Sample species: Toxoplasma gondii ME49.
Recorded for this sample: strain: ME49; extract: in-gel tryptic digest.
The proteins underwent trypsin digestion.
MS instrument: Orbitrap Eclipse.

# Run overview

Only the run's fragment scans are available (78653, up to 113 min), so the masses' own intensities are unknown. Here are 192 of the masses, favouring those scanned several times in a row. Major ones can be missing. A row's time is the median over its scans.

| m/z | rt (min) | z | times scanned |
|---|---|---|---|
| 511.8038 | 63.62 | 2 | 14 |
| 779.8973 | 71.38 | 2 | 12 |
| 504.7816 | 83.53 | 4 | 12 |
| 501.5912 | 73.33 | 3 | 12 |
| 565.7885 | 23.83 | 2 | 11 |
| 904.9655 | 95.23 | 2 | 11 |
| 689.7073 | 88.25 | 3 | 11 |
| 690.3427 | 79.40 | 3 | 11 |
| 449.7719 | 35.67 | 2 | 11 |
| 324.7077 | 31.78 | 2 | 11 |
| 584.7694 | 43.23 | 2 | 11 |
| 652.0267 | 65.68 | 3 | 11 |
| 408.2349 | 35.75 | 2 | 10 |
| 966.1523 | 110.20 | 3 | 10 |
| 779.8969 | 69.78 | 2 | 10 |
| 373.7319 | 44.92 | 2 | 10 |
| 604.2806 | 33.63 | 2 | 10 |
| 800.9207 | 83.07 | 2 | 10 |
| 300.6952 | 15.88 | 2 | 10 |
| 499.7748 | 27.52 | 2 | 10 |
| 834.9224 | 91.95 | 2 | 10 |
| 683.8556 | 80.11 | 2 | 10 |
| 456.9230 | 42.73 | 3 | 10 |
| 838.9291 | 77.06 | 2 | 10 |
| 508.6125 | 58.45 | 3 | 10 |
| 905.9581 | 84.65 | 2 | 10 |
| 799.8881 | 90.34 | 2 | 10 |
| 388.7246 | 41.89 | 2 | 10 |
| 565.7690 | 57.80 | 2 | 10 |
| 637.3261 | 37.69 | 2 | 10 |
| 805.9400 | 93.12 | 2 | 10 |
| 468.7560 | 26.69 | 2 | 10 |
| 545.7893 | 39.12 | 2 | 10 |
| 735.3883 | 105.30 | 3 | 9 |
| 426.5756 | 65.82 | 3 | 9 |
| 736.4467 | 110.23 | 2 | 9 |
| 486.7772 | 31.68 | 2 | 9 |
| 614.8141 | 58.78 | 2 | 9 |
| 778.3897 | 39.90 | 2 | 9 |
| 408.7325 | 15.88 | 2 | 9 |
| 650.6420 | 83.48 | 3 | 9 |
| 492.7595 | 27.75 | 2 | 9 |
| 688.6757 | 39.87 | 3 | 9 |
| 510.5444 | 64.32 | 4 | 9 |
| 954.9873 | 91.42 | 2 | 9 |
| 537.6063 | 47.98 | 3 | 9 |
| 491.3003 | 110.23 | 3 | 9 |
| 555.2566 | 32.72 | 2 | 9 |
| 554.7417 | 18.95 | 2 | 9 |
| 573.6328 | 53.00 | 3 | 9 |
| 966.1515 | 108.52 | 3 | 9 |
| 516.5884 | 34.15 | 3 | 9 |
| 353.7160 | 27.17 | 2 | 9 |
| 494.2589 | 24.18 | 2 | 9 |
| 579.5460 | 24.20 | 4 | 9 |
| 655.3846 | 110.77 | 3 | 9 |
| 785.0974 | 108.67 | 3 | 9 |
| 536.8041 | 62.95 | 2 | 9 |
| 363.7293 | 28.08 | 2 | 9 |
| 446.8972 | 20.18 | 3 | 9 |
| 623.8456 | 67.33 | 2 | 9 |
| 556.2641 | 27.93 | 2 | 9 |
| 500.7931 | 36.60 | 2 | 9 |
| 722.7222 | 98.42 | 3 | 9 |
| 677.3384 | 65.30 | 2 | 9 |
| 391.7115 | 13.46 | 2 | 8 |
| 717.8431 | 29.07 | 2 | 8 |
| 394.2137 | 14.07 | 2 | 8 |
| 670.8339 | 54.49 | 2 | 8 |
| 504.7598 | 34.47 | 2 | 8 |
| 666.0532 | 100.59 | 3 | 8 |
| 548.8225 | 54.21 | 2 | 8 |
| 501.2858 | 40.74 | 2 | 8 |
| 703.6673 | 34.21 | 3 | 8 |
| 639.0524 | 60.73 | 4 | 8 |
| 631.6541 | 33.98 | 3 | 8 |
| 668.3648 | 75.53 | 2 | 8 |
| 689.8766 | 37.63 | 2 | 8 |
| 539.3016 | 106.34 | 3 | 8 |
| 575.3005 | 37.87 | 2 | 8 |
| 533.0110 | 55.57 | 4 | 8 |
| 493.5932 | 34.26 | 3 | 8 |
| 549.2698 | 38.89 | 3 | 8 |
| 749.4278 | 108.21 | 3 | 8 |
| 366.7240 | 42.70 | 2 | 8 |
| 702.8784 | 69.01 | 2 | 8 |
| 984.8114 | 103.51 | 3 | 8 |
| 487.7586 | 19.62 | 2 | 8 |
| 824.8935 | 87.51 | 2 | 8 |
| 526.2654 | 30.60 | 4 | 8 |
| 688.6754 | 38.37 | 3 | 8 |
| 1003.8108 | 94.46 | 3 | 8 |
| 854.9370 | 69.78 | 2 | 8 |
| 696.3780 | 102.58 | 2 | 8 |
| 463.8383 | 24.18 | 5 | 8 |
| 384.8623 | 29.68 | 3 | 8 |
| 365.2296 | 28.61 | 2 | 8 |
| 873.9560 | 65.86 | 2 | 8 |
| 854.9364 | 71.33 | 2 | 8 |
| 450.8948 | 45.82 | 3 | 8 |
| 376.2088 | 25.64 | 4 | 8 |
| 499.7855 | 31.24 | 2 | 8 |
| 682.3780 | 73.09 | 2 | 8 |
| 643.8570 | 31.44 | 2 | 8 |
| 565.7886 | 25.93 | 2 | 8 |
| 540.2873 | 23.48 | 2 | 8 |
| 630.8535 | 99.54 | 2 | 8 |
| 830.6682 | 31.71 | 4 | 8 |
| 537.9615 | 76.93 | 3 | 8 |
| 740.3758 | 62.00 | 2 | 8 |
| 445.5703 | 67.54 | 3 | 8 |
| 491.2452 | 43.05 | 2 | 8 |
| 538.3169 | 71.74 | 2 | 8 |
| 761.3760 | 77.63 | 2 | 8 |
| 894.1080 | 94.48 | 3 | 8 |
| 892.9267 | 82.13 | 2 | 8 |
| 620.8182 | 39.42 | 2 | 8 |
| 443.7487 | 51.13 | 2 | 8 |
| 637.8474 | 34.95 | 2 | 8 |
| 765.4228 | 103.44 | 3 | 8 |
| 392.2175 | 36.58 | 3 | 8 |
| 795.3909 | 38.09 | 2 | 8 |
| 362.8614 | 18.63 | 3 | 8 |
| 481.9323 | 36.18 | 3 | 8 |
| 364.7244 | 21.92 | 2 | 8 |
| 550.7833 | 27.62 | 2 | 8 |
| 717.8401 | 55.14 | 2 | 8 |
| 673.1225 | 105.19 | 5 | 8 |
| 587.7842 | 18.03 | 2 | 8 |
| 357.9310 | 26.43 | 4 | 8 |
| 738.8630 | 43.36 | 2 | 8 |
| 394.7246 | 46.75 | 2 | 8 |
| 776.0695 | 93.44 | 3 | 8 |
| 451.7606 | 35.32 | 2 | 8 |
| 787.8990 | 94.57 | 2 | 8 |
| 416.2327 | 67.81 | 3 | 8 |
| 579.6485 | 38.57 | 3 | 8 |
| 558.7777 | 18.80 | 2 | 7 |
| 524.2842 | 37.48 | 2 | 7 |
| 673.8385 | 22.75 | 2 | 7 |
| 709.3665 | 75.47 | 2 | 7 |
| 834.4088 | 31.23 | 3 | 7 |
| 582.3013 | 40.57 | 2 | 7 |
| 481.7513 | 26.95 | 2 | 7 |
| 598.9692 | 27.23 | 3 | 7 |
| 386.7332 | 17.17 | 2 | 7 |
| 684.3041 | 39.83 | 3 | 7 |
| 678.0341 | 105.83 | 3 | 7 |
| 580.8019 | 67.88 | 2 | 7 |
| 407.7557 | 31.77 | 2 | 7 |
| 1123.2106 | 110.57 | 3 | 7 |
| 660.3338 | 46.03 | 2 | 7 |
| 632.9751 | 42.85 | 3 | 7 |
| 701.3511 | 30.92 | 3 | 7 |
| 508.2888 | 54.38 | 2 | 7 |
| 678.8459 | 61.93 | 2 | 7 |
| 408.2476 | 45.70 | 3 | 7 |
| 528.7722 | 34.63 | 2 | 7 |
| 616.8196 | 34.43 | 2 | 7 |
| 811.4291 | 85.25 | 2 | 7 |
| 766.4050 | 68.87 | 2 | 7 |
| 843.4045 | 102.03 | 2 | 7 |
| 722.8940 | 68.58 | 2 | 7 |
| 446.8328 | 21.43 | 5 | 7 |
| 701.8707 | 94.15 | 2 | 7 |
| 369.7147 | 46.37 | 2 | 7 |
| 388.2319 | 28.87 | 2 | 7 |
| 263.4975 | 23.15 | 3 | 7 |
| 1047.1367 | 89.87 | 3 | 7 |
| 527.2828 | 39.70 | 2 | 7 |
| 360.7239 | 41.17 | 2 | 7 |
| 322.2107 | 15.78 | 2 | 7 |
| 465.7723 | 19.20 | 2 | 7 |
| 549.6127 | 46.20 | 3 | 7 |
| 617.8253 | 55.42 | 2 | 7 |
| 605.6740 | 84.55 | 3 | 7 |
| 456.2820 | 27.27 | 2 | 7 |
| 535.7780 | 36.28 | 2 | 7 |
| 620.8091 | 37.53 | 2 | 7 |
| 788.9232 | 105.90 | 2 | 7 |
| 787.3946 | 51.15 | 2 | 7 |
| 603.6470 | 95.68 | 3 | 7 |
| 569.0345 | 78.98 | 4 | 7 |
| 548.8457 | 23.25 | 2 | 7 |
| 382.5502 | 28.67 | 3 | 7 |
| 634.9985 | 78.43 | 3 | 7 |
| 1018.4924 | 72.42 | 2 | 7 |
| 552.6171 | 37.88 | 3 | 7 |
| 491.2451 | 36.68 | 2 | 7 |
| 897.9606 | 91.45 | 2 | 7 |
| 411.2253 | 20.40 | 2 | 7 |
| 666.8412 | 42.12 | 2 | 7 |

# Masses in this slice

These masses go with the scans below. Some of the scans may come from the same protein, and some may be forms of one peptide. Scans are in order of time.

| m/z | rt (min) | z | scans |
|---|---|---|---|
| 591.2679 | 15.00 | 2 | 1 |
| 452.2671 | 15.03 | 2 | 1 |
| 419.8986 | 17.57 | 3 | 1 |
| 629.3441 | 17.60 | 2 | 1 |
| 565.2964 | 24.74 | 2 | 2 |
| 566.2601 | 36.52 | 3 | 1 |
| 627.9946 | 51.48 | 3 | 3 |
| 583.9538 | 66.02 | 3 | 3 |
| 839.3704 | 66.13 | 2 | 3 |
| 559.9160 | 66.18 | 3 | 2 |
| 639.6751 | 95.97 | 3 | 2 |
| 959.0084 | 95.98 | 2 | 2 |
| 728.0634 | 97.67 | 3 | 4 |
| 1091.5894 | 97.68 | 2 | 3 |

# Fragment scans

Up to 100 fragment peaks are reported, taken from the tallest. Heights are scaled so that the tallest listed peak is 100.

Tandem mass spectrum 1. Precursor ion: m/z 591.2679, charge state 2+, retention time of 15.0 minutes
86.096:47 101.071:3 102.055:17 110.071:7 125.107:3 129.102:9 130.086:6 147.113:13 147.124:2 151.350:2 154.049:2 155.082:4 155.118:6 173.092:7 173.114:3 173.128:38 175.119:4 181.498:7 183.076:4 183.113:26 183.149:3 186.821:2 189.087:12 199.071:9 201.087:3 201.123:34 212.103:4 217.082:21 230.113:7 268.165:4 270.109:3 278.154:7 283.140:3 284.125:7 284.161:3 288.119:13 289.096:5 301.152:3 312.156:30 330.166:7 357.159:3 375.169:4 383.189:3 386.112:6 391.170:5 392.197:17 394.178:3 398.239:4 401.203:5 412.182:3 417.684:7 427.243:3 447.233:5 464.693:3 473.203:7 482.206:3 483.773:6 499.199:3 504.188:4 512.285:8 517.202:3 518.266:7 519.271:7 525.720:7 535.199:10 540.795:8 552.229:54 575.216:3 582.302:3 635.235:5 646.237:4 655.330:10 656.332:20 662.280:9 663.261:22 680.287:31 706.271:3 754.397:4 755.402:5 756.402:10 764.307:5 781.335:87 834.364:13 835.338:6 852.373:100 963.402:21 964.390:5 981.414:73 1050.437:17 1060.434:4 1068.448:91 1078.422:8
Best candidate: LSEATQC(+57.02)NMK
Confidence: high
Fragment ions: 86.096 -> immonium L/I | 101.071 -> immonium Q | 102.055 -> immonium E | 129.102 -> y1-H2O | 130.086 -> y1-NH3 | 147.113 -> y1 | 155.082 -> internal AT-H2O | 173.092 -> internal AT | 173.128 -> a2 | 183.076 -> internal EA-H2O | 183.113 -> b2-H2O | 189.087 -> internal SE-CO | 199.071 -> internal SE-H2O | 201.087 -> internal EA | 201.123 -> b2 | 212.103 -> internal TQ-H2O | 217.082 -> internal SE | 230.113 -> internal TQ | 270.109 -> internal SEA-H2O | 278.154 -> y2 | 283.140 -> internal ATQ-H2O | 288.119 -> internal SEA | 289.096 -> internal QC(+57.02) | 301.152 -> internal ATQ | 312.156 -> b3-H2O | 330.166 -> b3 | 375.169 -> y3-NH3 | 383.189 -> b4-H2O | 391.170 -> y6^2+ | 392.197 -> y3 | 401.203 -> b4 | 417.684 -> y7-H2O^2+ | 482.206 -> y8-H2O^2+ | 504.188 -> internal TQC(+57.02)N | 525.720 -> y9-H2O^2+ | 535.199 -> y4-NH3 | 552.229 -> y4 | 663.261 -> y5-NH3 | 680.287 -> y5 | 764.307 -> y6-NH3 | 781.335 -> y6 | 834.364 -> y7-H2O | 835.338 -> y7-NH3 | 852.373 -> y7 | 963.402 -> y8-H2O | 964.390 -> y8-NH3 | 981.414 -> y8 | 1050.437 -> y9-H2O | 1068.448 -> y9
Probably mixed in: TGGPIVHAASGGR, charge 2, m/z 590.32; its peaks: 175.119 -> y1 | 447.233 -> y5 | 518.266 -> y6 | 655.330 -> y7 | 754.397 -> y8

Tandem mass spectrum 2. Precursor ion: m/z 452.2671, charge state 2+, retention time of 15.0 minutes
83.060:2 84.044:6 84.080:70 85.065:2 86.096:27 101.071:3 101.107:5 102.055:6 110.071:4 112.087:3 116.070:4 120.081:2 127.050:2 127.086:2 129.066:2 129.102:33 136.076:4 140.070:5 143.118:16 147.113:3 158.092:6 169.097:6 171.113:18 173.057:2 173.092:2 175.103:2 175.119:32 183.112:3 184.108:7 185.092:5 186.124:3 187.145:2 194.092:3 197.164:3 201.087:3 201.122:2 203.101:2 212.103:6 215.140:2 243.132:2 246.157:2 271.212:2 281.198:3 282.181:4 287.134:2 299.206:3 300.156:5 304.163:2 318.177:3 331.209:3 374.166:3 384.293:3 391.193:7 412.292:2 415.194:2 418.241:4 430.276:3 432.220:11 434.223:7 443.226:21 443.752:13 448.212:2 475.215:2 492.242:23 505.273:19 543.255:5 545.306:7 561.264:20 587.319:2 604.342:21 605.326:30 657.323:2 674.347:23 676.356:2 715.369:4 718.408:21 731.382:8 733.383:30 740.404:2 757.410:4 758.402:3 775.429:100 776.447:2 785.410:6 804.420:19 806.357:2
Best candidate: KGLLTSER
Confidence: high
Fragment ions: 84.044 -> immonium E-H2O | 84.080 -> immonium K-NH3 | 86.096 -> immonium L/I | 101.107 -> a1 | 102.055 -> immonium E | 112.087 -> immonium R-NH3 | 158.092 -> y1-NH3 | 169.097 -> b2-NH3 | 175.119 -> y1 | 186.124 -> b2 | 271.212 -> a3 | 281.198 -> b3-H2O | 282.181 -> b3-NH3 | 287.134 -> y2-NH3 | 299.206 -> b3 | 304.163 -> y2 | 374.166 -> y3-NH3 | 391.193 -> y3 | 412.292 -> b4 | 443.752 -> precursor-NH3^2+ | 475.215 -> y4-NH3 | 492.242 -> y4 | 587.319 -> y5-H2O | 605.326 -> y5 | 718.408 -> y6 | 758.402 -> y7-NH3 | 775.429 -> y7

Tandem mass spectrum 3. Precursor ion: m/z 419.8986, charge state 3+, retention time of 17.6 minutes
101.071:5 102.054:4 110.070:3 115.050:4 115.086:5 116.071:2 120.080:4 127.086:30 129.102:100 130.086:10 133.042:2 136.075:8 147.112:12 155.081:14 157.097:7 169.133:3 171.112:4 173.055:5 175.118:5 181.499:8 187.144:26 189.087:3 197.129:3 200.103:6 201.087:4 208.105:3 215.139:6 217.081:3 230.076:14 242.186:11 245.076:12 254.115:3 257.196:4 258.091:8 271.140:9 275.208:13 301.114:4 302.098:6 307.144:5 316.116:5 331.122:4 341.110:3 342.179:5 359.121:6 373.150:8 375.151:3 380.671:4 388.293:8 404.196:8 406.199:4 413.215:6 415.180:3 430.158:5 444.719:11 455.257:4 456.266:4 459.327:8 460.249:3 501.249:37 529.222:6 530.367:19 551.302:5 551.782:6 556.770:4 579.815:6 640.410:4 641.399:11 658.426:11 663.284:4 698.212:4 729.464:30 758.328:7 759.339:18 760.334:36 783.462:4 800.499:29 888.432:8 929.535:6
Best candidate: VGGDEAAQAALKK
Confidence: high
Fragment ions: 101.071 -> immonium Q | 102.054 -> immonium E | 129.102 -> a2 | 130.086 -> y1-NH3 | 147.112 -> y1 | 157.097 -> b2 | 230.076 -> internal GGD | 257.196 -> y2-H2O | 271.140 -> internal AAQ | 275.208 -> y2 | 302.098 -> internal GDE | 316.116 -> internal DEA | 342.179 -> internal AAQA | 359.121 -> internal GGDE | 388.293 -> y3 | 456.266 -> y9-H2O^2+ | 459.327 -> y4 | 529.222 -> b6 | 530.367 -> y5 | 551.302 -> y11^2+ | 579.815 -> y12^2+ | 641.399 -> y6-NH3 | 658.426 -> y6 | 729.464 -> y7 | 783.462 -> y8-NH3 | 800.499 -> y8 | 929.535 -> y9

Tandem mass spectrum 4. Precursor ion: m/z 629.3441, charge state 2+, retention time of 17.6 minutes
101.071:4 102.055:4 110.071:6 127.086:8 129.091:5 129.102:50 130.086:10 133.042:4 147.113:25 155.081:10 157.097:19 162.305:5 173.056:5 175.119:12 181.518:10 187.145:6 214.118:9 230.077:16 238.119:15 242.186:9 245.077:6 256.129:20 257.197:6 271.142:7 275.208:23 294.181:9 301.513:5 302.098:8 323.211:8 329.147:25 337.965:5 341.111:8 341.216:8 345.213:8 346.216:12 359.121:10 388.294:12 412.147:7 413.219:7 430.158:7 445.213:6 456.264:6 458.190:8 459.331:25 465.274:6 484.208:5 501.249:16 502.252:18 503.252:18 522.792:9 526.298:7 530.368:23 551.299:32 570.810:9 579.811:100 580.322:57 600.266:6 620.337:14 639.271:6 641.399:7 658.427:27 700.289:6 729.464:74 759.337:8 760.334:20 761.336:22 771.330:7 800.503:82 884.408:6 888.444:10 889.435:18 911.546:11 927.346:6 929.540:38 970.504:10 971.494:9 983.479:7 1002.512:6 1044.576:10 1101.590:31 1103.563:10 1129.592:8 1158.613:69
The same neutral mass as scan 3, in a different charge state and at about the same time. The peaks in common include scan 3's y4, y5, y6, y7, y8, y9, y11^2+ and y12^2+.
Best candidate: VGGDEAAQAALKK
Confidence: high
Fragment ions: 101.071 -> immonium Q | 102.055 -> immonium E | 129.102 -> a2 | 130.086 -> y1-NH3 | 147.113 -> y1 | 157.097 -> b2 | 173.056 -> internal GD | 214.118 -> b3 | 230.077 -> internal GGD | 242.186 -> internal LK | 245.077 -> internal DE | 257.197 -> y2-H2O | 271.142 -> internal AAQ | 275.208 -> y2 | 302.098 -> internal GDE | 329.147 -> b4 | 359.121 -> internal GGDE | 388.294 -> y3 | 456.264 -> y9-H2O^2+ | 458.190 -> b5 | 459.331 -> y4 | 465.274 -> y9^2+ | 522.792 -> y10^2+ | 530.368 -> y5 | 551.299 -> y11^2+ | 570.810 -> y12-H2O^2+ | 579.811 -> y12^2+ | 600.266 -> b7 | 620.337 -> precursor-H2O^2+ | 641.399 -> y6-NH3 | 658.427 -> y6 | 729.464 -> y7 | 800.503 -> y8 | 911.546 -> y9-H2O | 929.540 -> y9 | 983.479 -> b11 | 1044.576 -> y10 | 1101.590 -> y11 | 1158.613 -> y12

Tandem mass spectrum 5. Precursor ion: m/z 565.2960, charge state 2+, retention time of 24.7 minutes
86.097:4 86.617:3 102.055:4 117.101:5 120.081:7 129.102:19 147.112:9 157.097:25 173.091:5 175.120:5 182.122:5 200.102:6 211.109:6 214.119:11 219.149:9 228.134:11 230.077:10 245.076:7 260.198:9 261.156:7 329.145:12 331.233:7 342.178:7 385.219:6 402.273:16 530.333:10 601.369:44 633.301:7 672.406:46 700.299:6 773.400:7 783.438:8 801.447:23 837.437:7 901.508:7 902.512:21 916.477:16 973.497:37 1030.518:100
Against scan 4, the neutral mass is about 128.10 Da lighter. Recurring here: scan 4's b2, b3, b4 and y1. Moved by the same mass: that scan's y3 to 260.198 (y2 here), y4 to 331.233 (y3 here), y5 to 402.273 (y4 here), y6 to 530.333 (y5 here), y7 to 601.369 (y6 here).
Best candidate: VGGDEAAQAALK
Confidence: high
Fragment ions: 86.097 -> immonium L/I | 102.055 -> immonium E | 129.102 -> a2 | 147.112 -> y1 | 157.097 -> b2 | 200.102 -> internal AQ | 214.119 -> b3 | 230.077 -> internal GGD | 245.076 -> internal DE | 260.198 -> y2 | 329.145 -> b4 | 331.233 -> y3 | 342.178 -> internal AAQA | 402.273 -> y4 | 530.333 -> y5 | 601.369 -> y6 | 672.406 -> y7 | 783.438 -> y8-H2O | 801.447 -> y8 | 916.477 -> y9 | 973.497 -> y10 | 1030.518 -> y11

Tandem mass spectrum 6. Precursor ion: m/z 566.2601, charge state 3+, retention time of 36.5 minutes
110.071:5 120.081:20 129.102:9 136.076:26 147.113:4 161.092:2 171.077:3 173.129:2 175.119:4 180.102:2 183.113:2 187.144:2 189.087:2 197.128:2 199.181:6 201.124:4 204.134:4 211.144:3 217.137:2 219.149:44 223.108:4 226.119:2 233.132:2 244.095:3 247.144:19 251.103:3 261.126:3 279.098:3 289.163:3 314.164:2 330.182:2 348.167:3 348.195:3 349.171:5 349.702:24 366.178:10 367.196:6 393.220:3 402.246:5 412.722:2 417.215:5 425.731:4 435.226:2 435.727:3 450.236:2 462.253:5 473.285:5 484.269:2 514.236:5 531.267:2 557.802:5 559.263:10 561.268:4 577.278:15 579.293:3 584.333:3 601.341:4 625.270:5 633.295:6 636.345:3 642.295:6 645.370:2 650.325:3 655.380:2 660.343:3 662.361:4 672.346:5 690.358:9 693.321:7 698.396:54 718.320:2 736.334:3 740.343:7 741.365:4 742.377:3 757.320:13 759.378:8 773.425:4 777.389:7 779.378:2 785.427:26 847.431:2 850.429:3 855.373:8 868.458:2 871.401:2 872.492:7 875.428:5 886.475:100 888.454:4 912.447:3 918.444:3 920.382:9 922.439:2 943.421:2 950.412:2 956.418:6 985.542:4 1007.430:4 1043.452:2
Best candidate: EVHPNLSYDQM(+15.99)YGK
Confidence: high
Fragment ions: 110.071 -> immonium H | 129.102 -> y1-H2O | 136.076 -> immonium Y | 147.113 -> y1 | 201.124 -> a2 | 204.134 -> y2 | 348.167 -> b3-H2O | 366.178 -> b3 | 367.196 -> y3 | 450.236 -> y4-CH4SO | 514.236 -> y4 | 559.263 -> b5-H2O | 577.278 -> b5 | 625.270 -> y5-NH3 | 642.295 -> y5 | 662.361 -> a6 | 672.346 -> b6-H2O | 690.358 -> b6 | 693.321 -> y6-CH4SO | 757.320 -> y6 | 759.378 -> b7-H2O | 777.389 -> b7 | 920.382 -> y7 | 922.439 -> b8-H2O | 943.421 -> y8-CH4SO | 1007.430 -> y8
Probably mixed in: FVTSPQAGGLR, charge 2, m/z 566.81; its peaks: 175.119 -> y1 | 247.144 -> b2 | 348.195 -> b3 | 402.246 -> y4 | 435.226 -> b4 | 473.285 -> y5 | 601.341 -> y6 | 698.396 -> y7 | 785.427 -> y8 | 886.475 -> y9 | 985.542 -> y10

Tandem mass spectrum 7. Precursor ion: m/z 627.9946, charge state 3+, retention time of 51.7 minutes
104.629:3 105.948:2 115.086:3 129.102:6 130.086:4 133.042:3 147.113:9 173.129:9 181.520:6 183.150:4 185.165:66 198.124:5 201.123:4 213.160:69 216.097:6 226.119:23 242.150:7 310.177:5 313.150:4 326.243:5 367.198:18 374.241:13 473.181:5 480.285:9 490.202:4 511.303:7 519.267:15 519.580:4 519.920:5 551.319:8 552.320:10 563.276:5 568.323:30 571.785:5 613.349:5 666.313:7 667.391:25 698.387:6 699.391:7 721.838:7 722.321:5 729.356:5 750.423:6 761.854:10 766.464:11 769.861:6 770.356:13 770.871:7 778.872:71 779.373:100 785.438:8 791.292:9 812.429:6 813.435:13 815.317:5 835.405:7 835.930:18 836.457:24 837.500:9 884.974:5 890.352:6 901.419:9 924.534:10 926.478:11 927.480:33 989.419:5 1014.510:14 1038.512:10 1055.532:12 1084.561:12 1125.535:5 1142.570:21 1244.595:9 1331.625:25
Best candidate: VIIPQSC(+57.02)C(+57.02)SAVVGHGGLK
Confidence: high
Fragment ions: 129.102 -> y1-H2O | 130.086 -> y1-NH3 | 133.042 -> immonium C(cam) | 147.113 -> y1 | 185.165 -> a2 | 198.124 -> internal PQ-CO | 213.160 -> b2 | 216.097 -> internal QS | 226.119 -> internal PQ | 313.150 -> internal PQS | 326.243 -> b3 | 374.241 -> y4 | 473.181 -> internal PQSC(+57.02) | 511.303 -> y5 | 519.580 -> y15^3+ | 568.323 -> y6 | 666.313 -> y13^2+ | 667.391 -> y7 | 721.838 -> y14-NH3^2+ | 766.464 -> y8 | 769.861 -> y15-H2O^2+ | 770.356 -> y15-NH3^2+ | 778.872 -> y15^2+ | 779.373 -> y15^2+ iso1 | 835.405 -> y16^2+ | 837.500 -> y9 | 924.534 -> y10 | 1084.561 -> y11 | 1244.595 -> y12 | 1331.625 -> y13

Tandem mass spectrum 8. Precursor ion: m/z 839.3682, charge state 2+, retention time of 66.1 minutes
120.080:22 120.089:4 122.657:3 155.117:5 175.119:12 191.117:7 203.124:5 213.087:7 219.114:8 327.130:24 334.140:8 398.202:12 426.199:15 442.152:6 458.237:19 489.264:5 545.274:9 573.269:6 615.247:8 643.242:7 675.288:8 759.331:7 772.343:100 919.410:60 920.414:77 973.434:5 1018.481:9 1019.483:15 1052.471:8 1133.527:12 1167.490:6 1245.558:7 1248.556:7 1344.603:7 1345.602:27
Best candidate: FADPDNVFPGC(+57.02)PGER
Confidence: high
Fragment ions: 120.080 -> immonium F | 175.119 -> y1 | 191.117 -> a2 | 213.087 -> internal DP | 219.114 -> b2 | 327.130 -> internal PDN | 334.140 -> b3 | 426.199 -> internal PDNV | 458.237 -> y4 | 573.269 -> internal PDNVF | 643.242 -> b6-NH3 | 675.288 -> y6 | 759.331 -> b7 | 772.343 -> y7 | 919.410 -> y8 | 1018.481 -> y9 | 1344.603 -> y12

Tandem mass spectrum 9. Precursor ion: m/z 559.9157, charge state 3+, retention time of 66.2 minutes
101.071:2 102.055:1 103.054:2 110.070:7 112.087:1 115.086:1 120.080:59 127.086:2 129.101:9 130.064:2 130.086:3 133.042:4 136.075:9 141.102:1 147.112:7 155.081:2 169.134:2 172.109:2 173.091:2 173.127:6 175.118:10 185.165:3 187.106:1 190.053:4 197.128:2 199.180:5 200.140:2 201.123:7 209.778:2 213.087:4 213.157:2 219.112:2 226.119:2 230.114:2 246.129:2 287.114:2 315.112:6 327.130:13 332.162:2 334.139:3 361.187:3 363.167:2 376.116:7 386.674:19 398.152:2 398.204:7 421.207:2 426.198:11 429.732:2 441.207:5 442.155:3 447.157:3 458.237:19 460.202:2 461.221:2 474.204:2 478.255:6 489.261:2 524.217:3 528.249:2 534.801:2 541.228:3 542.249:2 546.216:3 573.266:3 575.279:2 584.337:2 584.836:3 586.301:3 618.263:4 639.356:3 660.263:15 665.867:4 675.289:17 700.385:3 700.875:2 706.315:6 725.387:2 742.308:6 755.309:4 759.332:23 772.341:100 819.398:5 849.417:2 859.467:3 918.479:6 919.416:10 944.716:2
The same neutral mass as scan 8, at another charge and at about the same time. The peaks in common include that scan's b2, b3, b7, y1, y4, y6, y7 and y8.
Best candidate: FADPDNVFPGC(+57.02)PGER
Confidence: high
Fragment ions: 102.055 -> immonium E | 112.087 -> immonium R-NH3 | 120.080 -> immonium F | 127.086 -> internal PG-CO | 133.042 -> immonium C(cam) | 155.081 -> internal PG | 175.118 -> y1 | 213.087 -> internal DP | 219.112 -> b2 | 315.112 -> internal PGC(+57.02) | 327.130 -> internal PDN | 334.139 -> b3 | 361.187 -> y3 | 386.674 -> y7^2+ | 426.198 -> internal PDNV | 441.207 -> y4-NH3 | 442.155 -> internal DPDN | 458.237 -> y4 | 460.202 -> y8^2+ | 546.216 -> b5 | 573.266 -> internal PDNVF | 618.263 -> y5 | 660.263 -> b6 | 675.289 -> y6 | 742.308 -> b7-NH3 | 755.309 -> y7-NH3 | 759.332 -> b7 | 772.341 -> y7 | 919.416 -> y8

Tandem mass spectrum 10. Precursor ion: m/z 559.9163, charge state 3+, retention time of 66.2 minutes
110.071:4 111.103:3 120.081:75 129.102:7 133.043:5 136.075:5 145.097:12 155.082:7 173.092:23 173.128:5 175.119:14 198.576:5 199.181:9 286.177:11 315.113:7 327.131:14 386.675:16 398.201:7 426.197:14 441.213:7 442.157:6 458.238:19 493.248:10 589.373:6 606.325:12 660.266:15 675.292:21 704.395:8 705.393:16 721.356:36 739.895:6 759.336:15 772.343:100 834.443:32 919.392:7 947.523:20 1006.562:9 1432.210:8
The same precursor as scan 9 and at about the same time. Shared peaks include scan 9's b6, b7, y1, y4, y6, y7 and y7^2+.
Best candidate: FADPDNVFPGC(+57.02)PGER
Confidence: fairly high
Fragment ions: 120.081 -> immonium F | 133.043 -> immonium C(cam) | 155.082 -> internal PG | 175.119 -> y1 | 315.113 -> internal PGC(+57.02) | 327.131 -> internal PDN | 386.675 -> y7^2+ | 426.197 -> internal PDNV | 441.213 -> y4-NH3 | 442.157 -> internal DPDN | 458.238 -> y4 | 660.266 -> b6 | 675.292 -> y6 | 759.336 -> b7 | 772.343 -> y7

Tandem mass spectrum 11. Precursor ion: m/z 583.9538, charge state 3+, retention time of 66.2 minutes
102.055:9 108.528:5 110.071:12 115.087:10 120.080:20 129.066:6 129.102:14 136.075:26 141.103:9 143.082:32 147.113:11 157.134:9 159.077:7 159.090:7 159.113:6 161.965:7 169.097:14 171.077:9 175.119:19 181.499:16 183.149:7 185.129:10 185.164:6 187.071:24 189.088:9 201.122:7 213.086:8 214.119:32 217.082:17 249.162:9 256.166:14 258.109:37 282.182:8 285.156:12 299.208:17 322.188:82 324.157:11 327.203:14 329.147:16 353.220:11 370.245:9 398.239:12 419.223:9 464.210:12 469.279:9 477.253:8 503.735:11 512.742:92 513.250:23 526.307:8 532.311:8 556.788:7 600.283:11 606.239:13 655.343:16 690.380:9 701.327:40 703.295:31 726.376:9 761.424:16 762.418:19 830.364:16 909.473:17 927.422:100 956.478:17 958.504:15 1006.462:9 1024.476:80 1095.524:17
Best candidate: AAALAAGEAPPETYDFR
Confidence: high
Fragment ions: 102.055 -> immonium E | 115.087 -> a2 | 120.080 -> immonium F | 129.066 -> internal AG | 136.075 -> immonium Y | 141.103 -> internal AP-CO | 143.082 -> b2 | 157.134 -> internal AL-CO | 159.077 -> internal GE-CO | 169.097 -> internal AP | 175.119 -> y1 | 185.129 -> internal AL | 187.071 -> internal GE | 214.119 -> b3 | 256.166 -> internal AAL | 258.109 -> internal AGE | 299.208 -> a4 | 322.188 -> y2 | 324.157 -> internal PPE | 327.203 -> b4 | 329.147 -> internal AAGE | 370.245 -> a5 | 398.239 -> b5 | 464.210 -> y7^2+ | 469.279 -> b6 | 503.735 -> y8-H2O^2+ | 512.742 -> y8^2+ | 600.283 -> y4 | 606.239 -> internal PETYD | 655.343 -> b8 | 701.327 -> y5 | 703.295 -> internal PPETYD | 726.376 -> b9 | 830.364 -> y6 | 927.422 -> y7 | 1006.462 -> y8-H2O | 1024.476 -> y8 | 1095.524 -> y9

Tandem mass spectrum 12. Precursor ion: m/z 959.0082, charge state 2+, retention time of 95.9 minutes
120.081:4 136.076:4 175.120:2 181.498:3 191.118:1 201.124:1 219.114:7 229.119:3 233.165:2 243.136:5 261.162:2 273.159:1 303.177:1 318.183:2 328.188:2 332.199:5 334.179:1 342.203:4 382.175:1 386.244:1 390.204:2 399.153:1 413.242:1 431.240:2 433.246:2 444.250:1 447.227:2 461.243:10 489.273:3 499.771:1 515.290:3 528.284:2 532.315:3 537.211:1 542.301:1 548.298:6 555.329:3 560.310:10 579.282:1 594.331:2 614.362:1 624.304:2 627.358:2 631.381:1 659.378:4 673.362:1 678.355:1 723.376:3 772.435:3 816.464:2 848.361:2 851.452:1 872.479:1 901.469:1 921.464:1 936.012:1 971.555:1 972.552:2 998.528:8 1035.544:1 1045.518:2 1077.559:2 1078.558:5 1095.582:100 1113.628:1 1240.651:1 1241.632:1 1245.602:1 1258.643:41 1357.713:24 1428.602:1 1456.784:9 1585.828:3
Best candidate: AFLEVVYPPEVLEQQR
Confidence: high
Fragment ions: 120.081 -> immonium F | 136.076 -> immonium Y | 175.120 -> y1 | 191.118 -> a2 | 201.124 -> internal EV-CO | 219.114 -> b2 | 229.119 -> internal EV | 233.165 -> internal FL-CO | 243.136 -> internal LE | 261.162 -> internal FL | 303.177 -> y2 | 328.188 -> internal EVV | 332.199 -> b3 | 342.203 -> internal LEV | 390.204 -> internal FLE | 431.240 -> y3 | 433.246 -> a4 | 461.243 -> b4 | 489.273 -> internal FLEV | 499.771 -> y8^2+ | 532.315 -> a5 | 542.301 -> b5-H2O | 548.298 -> y9^2+ | 560.310 -> b5 | 631.381 -> a6 | 659.378 -> b6 | 673.362 -> y5 | 772.435 -> y6 | 901.469 -> y7 | 998.528 -> y8 | 1077.559 -> y9-H2O | 1078.558 -> y9-NH3 | 1095.582 -> y9 | 1240.651 -> y10-H2O | 1241.632 -> y10-NH3 | 1258.643 -> y10 | 1357.713 -> y11 | 1456.784 -> y12 | 1585.828 -> y13

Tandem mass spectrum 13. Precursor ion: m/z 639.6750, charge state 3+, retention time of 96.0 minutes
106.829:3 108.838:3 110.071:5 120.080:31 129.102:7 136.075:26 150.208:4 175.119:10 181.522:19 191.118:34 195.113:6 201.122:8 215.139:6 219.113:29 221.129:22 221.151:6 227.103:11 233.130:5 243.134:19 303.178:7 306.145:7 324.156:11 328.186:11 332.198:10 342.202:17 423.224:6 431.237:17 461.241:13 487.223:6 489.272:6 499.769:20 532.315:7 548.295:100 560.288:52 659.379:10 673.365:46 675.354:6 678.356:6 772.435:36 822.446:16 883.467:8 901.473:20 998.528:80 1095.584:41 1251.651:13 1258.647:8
The same neutral mass as scan 12, in a different charge state and at about the same time. The peaks in common include that scan's y5, y6, y7, y8, y8^2+, y9, y9^2+ and y10.
Best candidate: AFLEVVYPPEVLEQQR
Confidence: high
Fragment ions: 120.080 -> immonium F | 136.075 -> immonium Y | 175.119 -> y1 | 191.118 -> a2 | 195.113 -> internal PP | 215.139 -> internal LE-CO | 219.113 -> b2 | 227.103 -> internal PE | 243.134 -> internal LE | 303.178 -> y2 | 306.145 -> internal PPE-H2O | 324.156 -> internal PPE | 328.186 -> internal EVV | 332.198 -> b3 | 342.202 -> internal LEV | 423.224 -> internal PPEV | 431.237 -> y3 | 461.241 -> b4 | 487.223 -> internal YPPE | 489.272 -> internal FLEV | 499.769 -> y8^2+ | 548.295 -> y9^2+ | 659.379 -> b6 | 673.365 -> y5 | 772.435 -> y6 | 822.446 -> b7 | 883.467 -> y7-H2O | 901.473 -> y7 | 998.528 -> y8 | 1095.584 -> y9 | 1258.647 -> y10

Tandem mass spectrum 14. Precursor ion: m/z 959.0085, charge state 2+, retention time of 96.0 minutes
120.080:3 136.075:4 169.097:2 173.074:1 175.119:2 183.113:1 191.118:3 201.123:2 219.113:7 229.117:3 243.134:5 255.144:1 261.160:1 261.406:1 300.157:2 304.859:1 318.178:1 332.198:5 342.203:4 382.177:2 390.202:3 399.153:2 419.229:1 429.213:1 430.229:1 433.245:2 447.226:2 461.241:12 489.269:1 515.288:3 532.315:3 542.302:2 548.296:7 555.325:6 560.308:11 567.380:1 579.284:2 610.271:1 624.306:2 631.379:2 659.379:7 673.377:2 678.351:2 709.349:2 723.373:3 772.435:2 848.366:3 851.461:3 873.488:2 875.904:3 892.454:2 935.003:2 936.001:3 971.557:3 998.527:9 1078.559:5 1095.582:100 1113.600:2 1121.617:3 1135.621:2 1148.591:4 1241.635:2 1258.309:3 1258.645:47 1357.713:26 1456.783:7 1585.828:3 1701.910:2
Same precursor as scan 12 and at about the same time. Shared peaks include scan 12's y6, y8, y9, y9^2+, y10, y11, y12 and y13.
Best candidate: AFLEVVYPPEVLEQQR
Confidence: high
Fragment ions: 120.080 -> immonium F | 136.075 -> immonium Y | 175.119 -> y1 | 191.118 -> a2 | 201.123 -> internal EV-CO | 219.113 -> b2 | 229.117 -> internal EV | 243.134 -> internal LE | 261.160 -> internal FL | 332.198 -> b3 | 342.203 -> internal LEV | 390.202 -> internal FLE | 433.245 -> a4 | 461.241 -> b4 | 489.269 -> internal FLEV | 532.315 -> a5 | 542.302 -> b5-H2O | 548.296 -> y9^2+ | 560.308 -> b5 | 631.379 -> a6 | 659.379 -> b6 | 772.435 -> y6 | 998.527 -> y8 | 1078.559 -> y9-NH3 | 1095.582 -> y9 | 1258.645 -> y10 | 1357.713 -> y11 | 1456.783 -> y12 | 1585.828 -> y13

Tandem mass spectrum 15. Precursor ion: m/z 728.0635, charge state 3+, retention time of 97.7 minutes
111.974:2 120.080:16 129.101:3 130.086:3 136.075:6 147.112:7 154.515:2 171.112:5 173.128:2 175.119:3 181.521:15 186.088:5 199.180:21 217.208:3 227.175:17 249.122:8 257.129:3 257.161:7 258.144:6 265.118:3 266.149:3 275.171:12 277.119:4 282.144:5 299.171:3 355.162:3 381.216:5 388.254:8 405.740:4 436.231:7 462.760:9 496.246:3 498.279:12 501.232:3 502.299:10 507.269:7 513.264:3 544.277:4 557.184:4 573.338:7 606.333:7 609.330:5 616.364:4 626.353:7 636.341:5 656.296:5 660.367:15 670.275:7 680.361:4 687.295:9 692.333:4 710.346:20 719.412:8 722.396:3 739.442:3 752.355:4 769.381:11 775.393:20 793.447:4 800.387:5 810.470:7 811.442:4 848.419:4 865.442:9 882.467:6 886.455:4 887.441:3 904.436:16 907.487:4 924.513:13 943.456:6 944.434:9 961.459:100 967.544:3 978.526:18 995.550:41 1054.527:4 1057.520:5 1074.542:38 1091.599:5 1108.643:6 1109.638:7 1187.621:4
Best candidate: LLIDNGLANALIGEDSANIQK
Confidence: high
Fragment ions: 129.101 -> y1-H2O | 130.086 -> y1-NH3 | 147.112 -> y1 | 171.112 -> internal GL | 186.088 -> internal AN | 199.180 -> a2 | 227.175 -> b2 | 257.161 -> y2-H2O | 258.144 -> y2-NH3 | 275.171 -> y2 | 299.171 -> internal LAN | 388.254 -> y3 | 502.299 -> y4 | 573.338 -> y5 | 609.330 -> b6-NH3 | 626.353 -> b6 | 660.367 -> y6 | 739.442 -> b7 | 775.393 -> y7 | 793.447 -> b8-NH3 | 810.470 -> b8 | 904.436 -> y8 | 907.487 -> b9-NH3 | 924.513 -> b9 | 943.456 -> y9-H2O | 944.434 -> y9-NH3 | 961.459 -> y9 | 978.526 -> b10-NH3 | 995.550 -> b10 | 1057.520 -> y10-NH3 | 1074.542 -> y10 | 1091.599 -> b11-NH3 | 1108.643 -> b11 | 1109.638 -> b11 iso1 | 1187.621 -> y11

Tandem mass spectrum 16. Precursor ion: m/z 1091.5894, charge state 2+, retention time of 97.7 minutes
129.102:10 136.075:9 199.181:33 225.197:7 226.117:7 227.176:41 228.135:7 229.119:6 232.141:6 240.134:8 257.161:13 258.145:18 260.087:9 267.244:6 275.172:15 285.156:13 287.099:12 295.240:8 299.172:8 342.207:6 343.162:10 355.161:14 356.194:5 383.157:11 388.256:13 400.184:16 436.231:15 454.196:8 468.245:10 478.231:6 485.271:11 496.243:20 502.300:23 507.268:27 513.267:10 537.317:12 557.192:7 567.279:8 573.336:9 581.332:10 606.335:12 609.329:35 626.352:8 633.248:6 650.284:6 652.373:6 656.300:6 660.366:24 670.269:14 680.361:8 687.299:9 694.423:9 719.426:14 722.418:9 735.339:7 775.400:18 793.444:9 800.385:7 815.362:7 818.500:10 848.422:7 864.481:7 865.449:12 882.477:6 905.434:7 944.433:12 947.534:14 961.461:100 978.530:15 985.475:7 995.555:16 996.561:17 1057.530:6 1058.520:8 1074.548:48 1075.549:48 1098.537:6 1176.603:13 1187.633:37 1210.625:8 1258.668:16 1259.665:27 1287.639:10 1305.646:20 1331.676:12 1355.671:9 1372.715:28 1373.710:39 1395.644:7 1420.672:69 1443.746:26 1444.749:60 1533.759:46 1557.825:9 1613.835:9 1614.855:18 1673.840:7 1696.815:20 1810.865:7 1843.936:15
The same neutral mass as scan 15, in a different charge state and at about the same time. Recurring here: that scan's y3, y4, y5, y6, y7, y9, y10 and y11.
Best candidate: LLIDNGLANALIGEDSANIQK
Confidence: high
Fragment ions: 129.102 -> y1-H2O | 199.181 -> a2 | 227.176 -> b2 | 257.161 -> y2-H2O | 258.145 -> y2-NH3 | 275.172 -> y2 | 285.156 -> internal NGL | 287.099 -> internal DNG | 299.172 -> internal LAN | 343.162 -> internal IDN | 356.194 -> internal NIQ | 388.256 -> y3 | 400.184 -> internal IDNG | 485.271 -> y4-NH3 | 502.300 -> y4 | 573.336 -> y5 | 609.329 -> b6-NH3 | 626.352 -> b6 | 660.366 -> y6 | 775.400 -> y7 | 793.444 -> b8-NH3 | 944.433 -> y9-NH3 | 961.461 -> y9 | 978.530 -> b10-NH3 | 995.555 -> b10 | 996.561 -> b10 iso1 | 1074.548 -> y10 | 1075.549 -> y10 iso1 | 1187.633 -> y11 | 1258.668 -> y12 | 1372.715 -> y13 | 1373.710 -> y13 iso1 | 1443.746 -> y14
Probably mixed in: DGSLNYIDENDEVLVAGFGR, charge 2, m/z 1092.02; its peaks: 232.141 -> y2 | 260.087 -> b3 | 436.231 -> y4 | 507.268 -> y5 | 606.335 -> y6 | 650.284 -> b6 | 719.426 -> y7 | 947.534 -> y9 | 1176.603 -> y11 | 1305.646 -> y12 | 1420.672 -> y13 | 1533.759 -> y14 | 1696.815 -> y15 | 1810.865 -> y16

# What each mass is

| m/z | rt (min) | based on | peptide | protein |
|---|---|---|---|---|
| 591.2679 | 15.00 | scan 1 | LSEATQC(+57.02)NMK | K Homology domain-containing protein (A0A7J6K9D9) |
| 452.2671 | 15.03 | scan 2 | KGLLTSER | K Homology domain-containing protein (A0A7J6K9D9) |
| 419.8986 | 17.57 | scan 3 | VGGDEAAQAALKK | K Homology domain-containing protein (A0A7J6K9D9) |
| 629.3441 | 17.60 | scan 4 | VGGDEAAQAALKK | K Homology domain-containing protein (A0A7J6K9D9) |
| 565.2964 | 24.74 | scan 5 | VGGDEAAQAALK | K Homology domain-containing protein (A0A7J6K9D9) |
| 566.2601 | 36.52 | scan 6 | EVHPNLSYDQM(+15.99)YGK | K Homology domain-containing protein (A0A7J6K9D9) |
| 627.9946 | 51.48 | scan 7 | VIIPQSC(+57.02)C(+57.02)SAVVGHGGLK | K Homology domain-containing protein (A0A7J6K9D9) |
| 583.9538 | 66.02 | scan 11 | AAALAAGEAPPETYDFR | K Homology domain-containing protein (A0A7J6K9D9) |
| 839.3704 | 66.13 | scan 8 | FADPDNVFPGC(+57.02)PGER | K Homology domain-containing protein (A0A7J6K9D9) |
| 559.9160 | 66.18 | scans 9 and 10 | FADPDNVFPGC(+57.02)PGER | K Homology domain-containing protein (A0A7J6K9D9) |
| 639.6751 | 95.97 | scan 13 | AFLEVVYPPEVLEQQR | K Homology domain-containing protein (A0A7J6K9D9) |
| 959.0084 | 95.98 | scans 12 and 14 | AFLEVVYPPEVLEQQR | K Homology domain-containing protein (A0A7J6K9D9) |
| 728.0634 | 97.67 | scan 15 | LLIDNGLANALIGEDSANIQK | K Homology domain-containing protein (A0A7J6K9D9) |
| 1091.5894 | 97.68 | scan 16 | LLIDNGLANALIGEDSANIQK | K Homology domain-containing protein (A0A7J6K9D9) |

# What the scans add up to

- Scans 1, 2, 3, 4, 5, 6, 7, 8, 9, 10, 11, 12, 13, 14, 15 and 16: 10 peptides of K Homology domain-containing protein (TGRH88_030080, A0A7J6K9D9). These scans cover residues 918-963, 987-1018, 1035-1042, 1072-1087, 1113-1125 and 1132-1148 of its 1275 residues.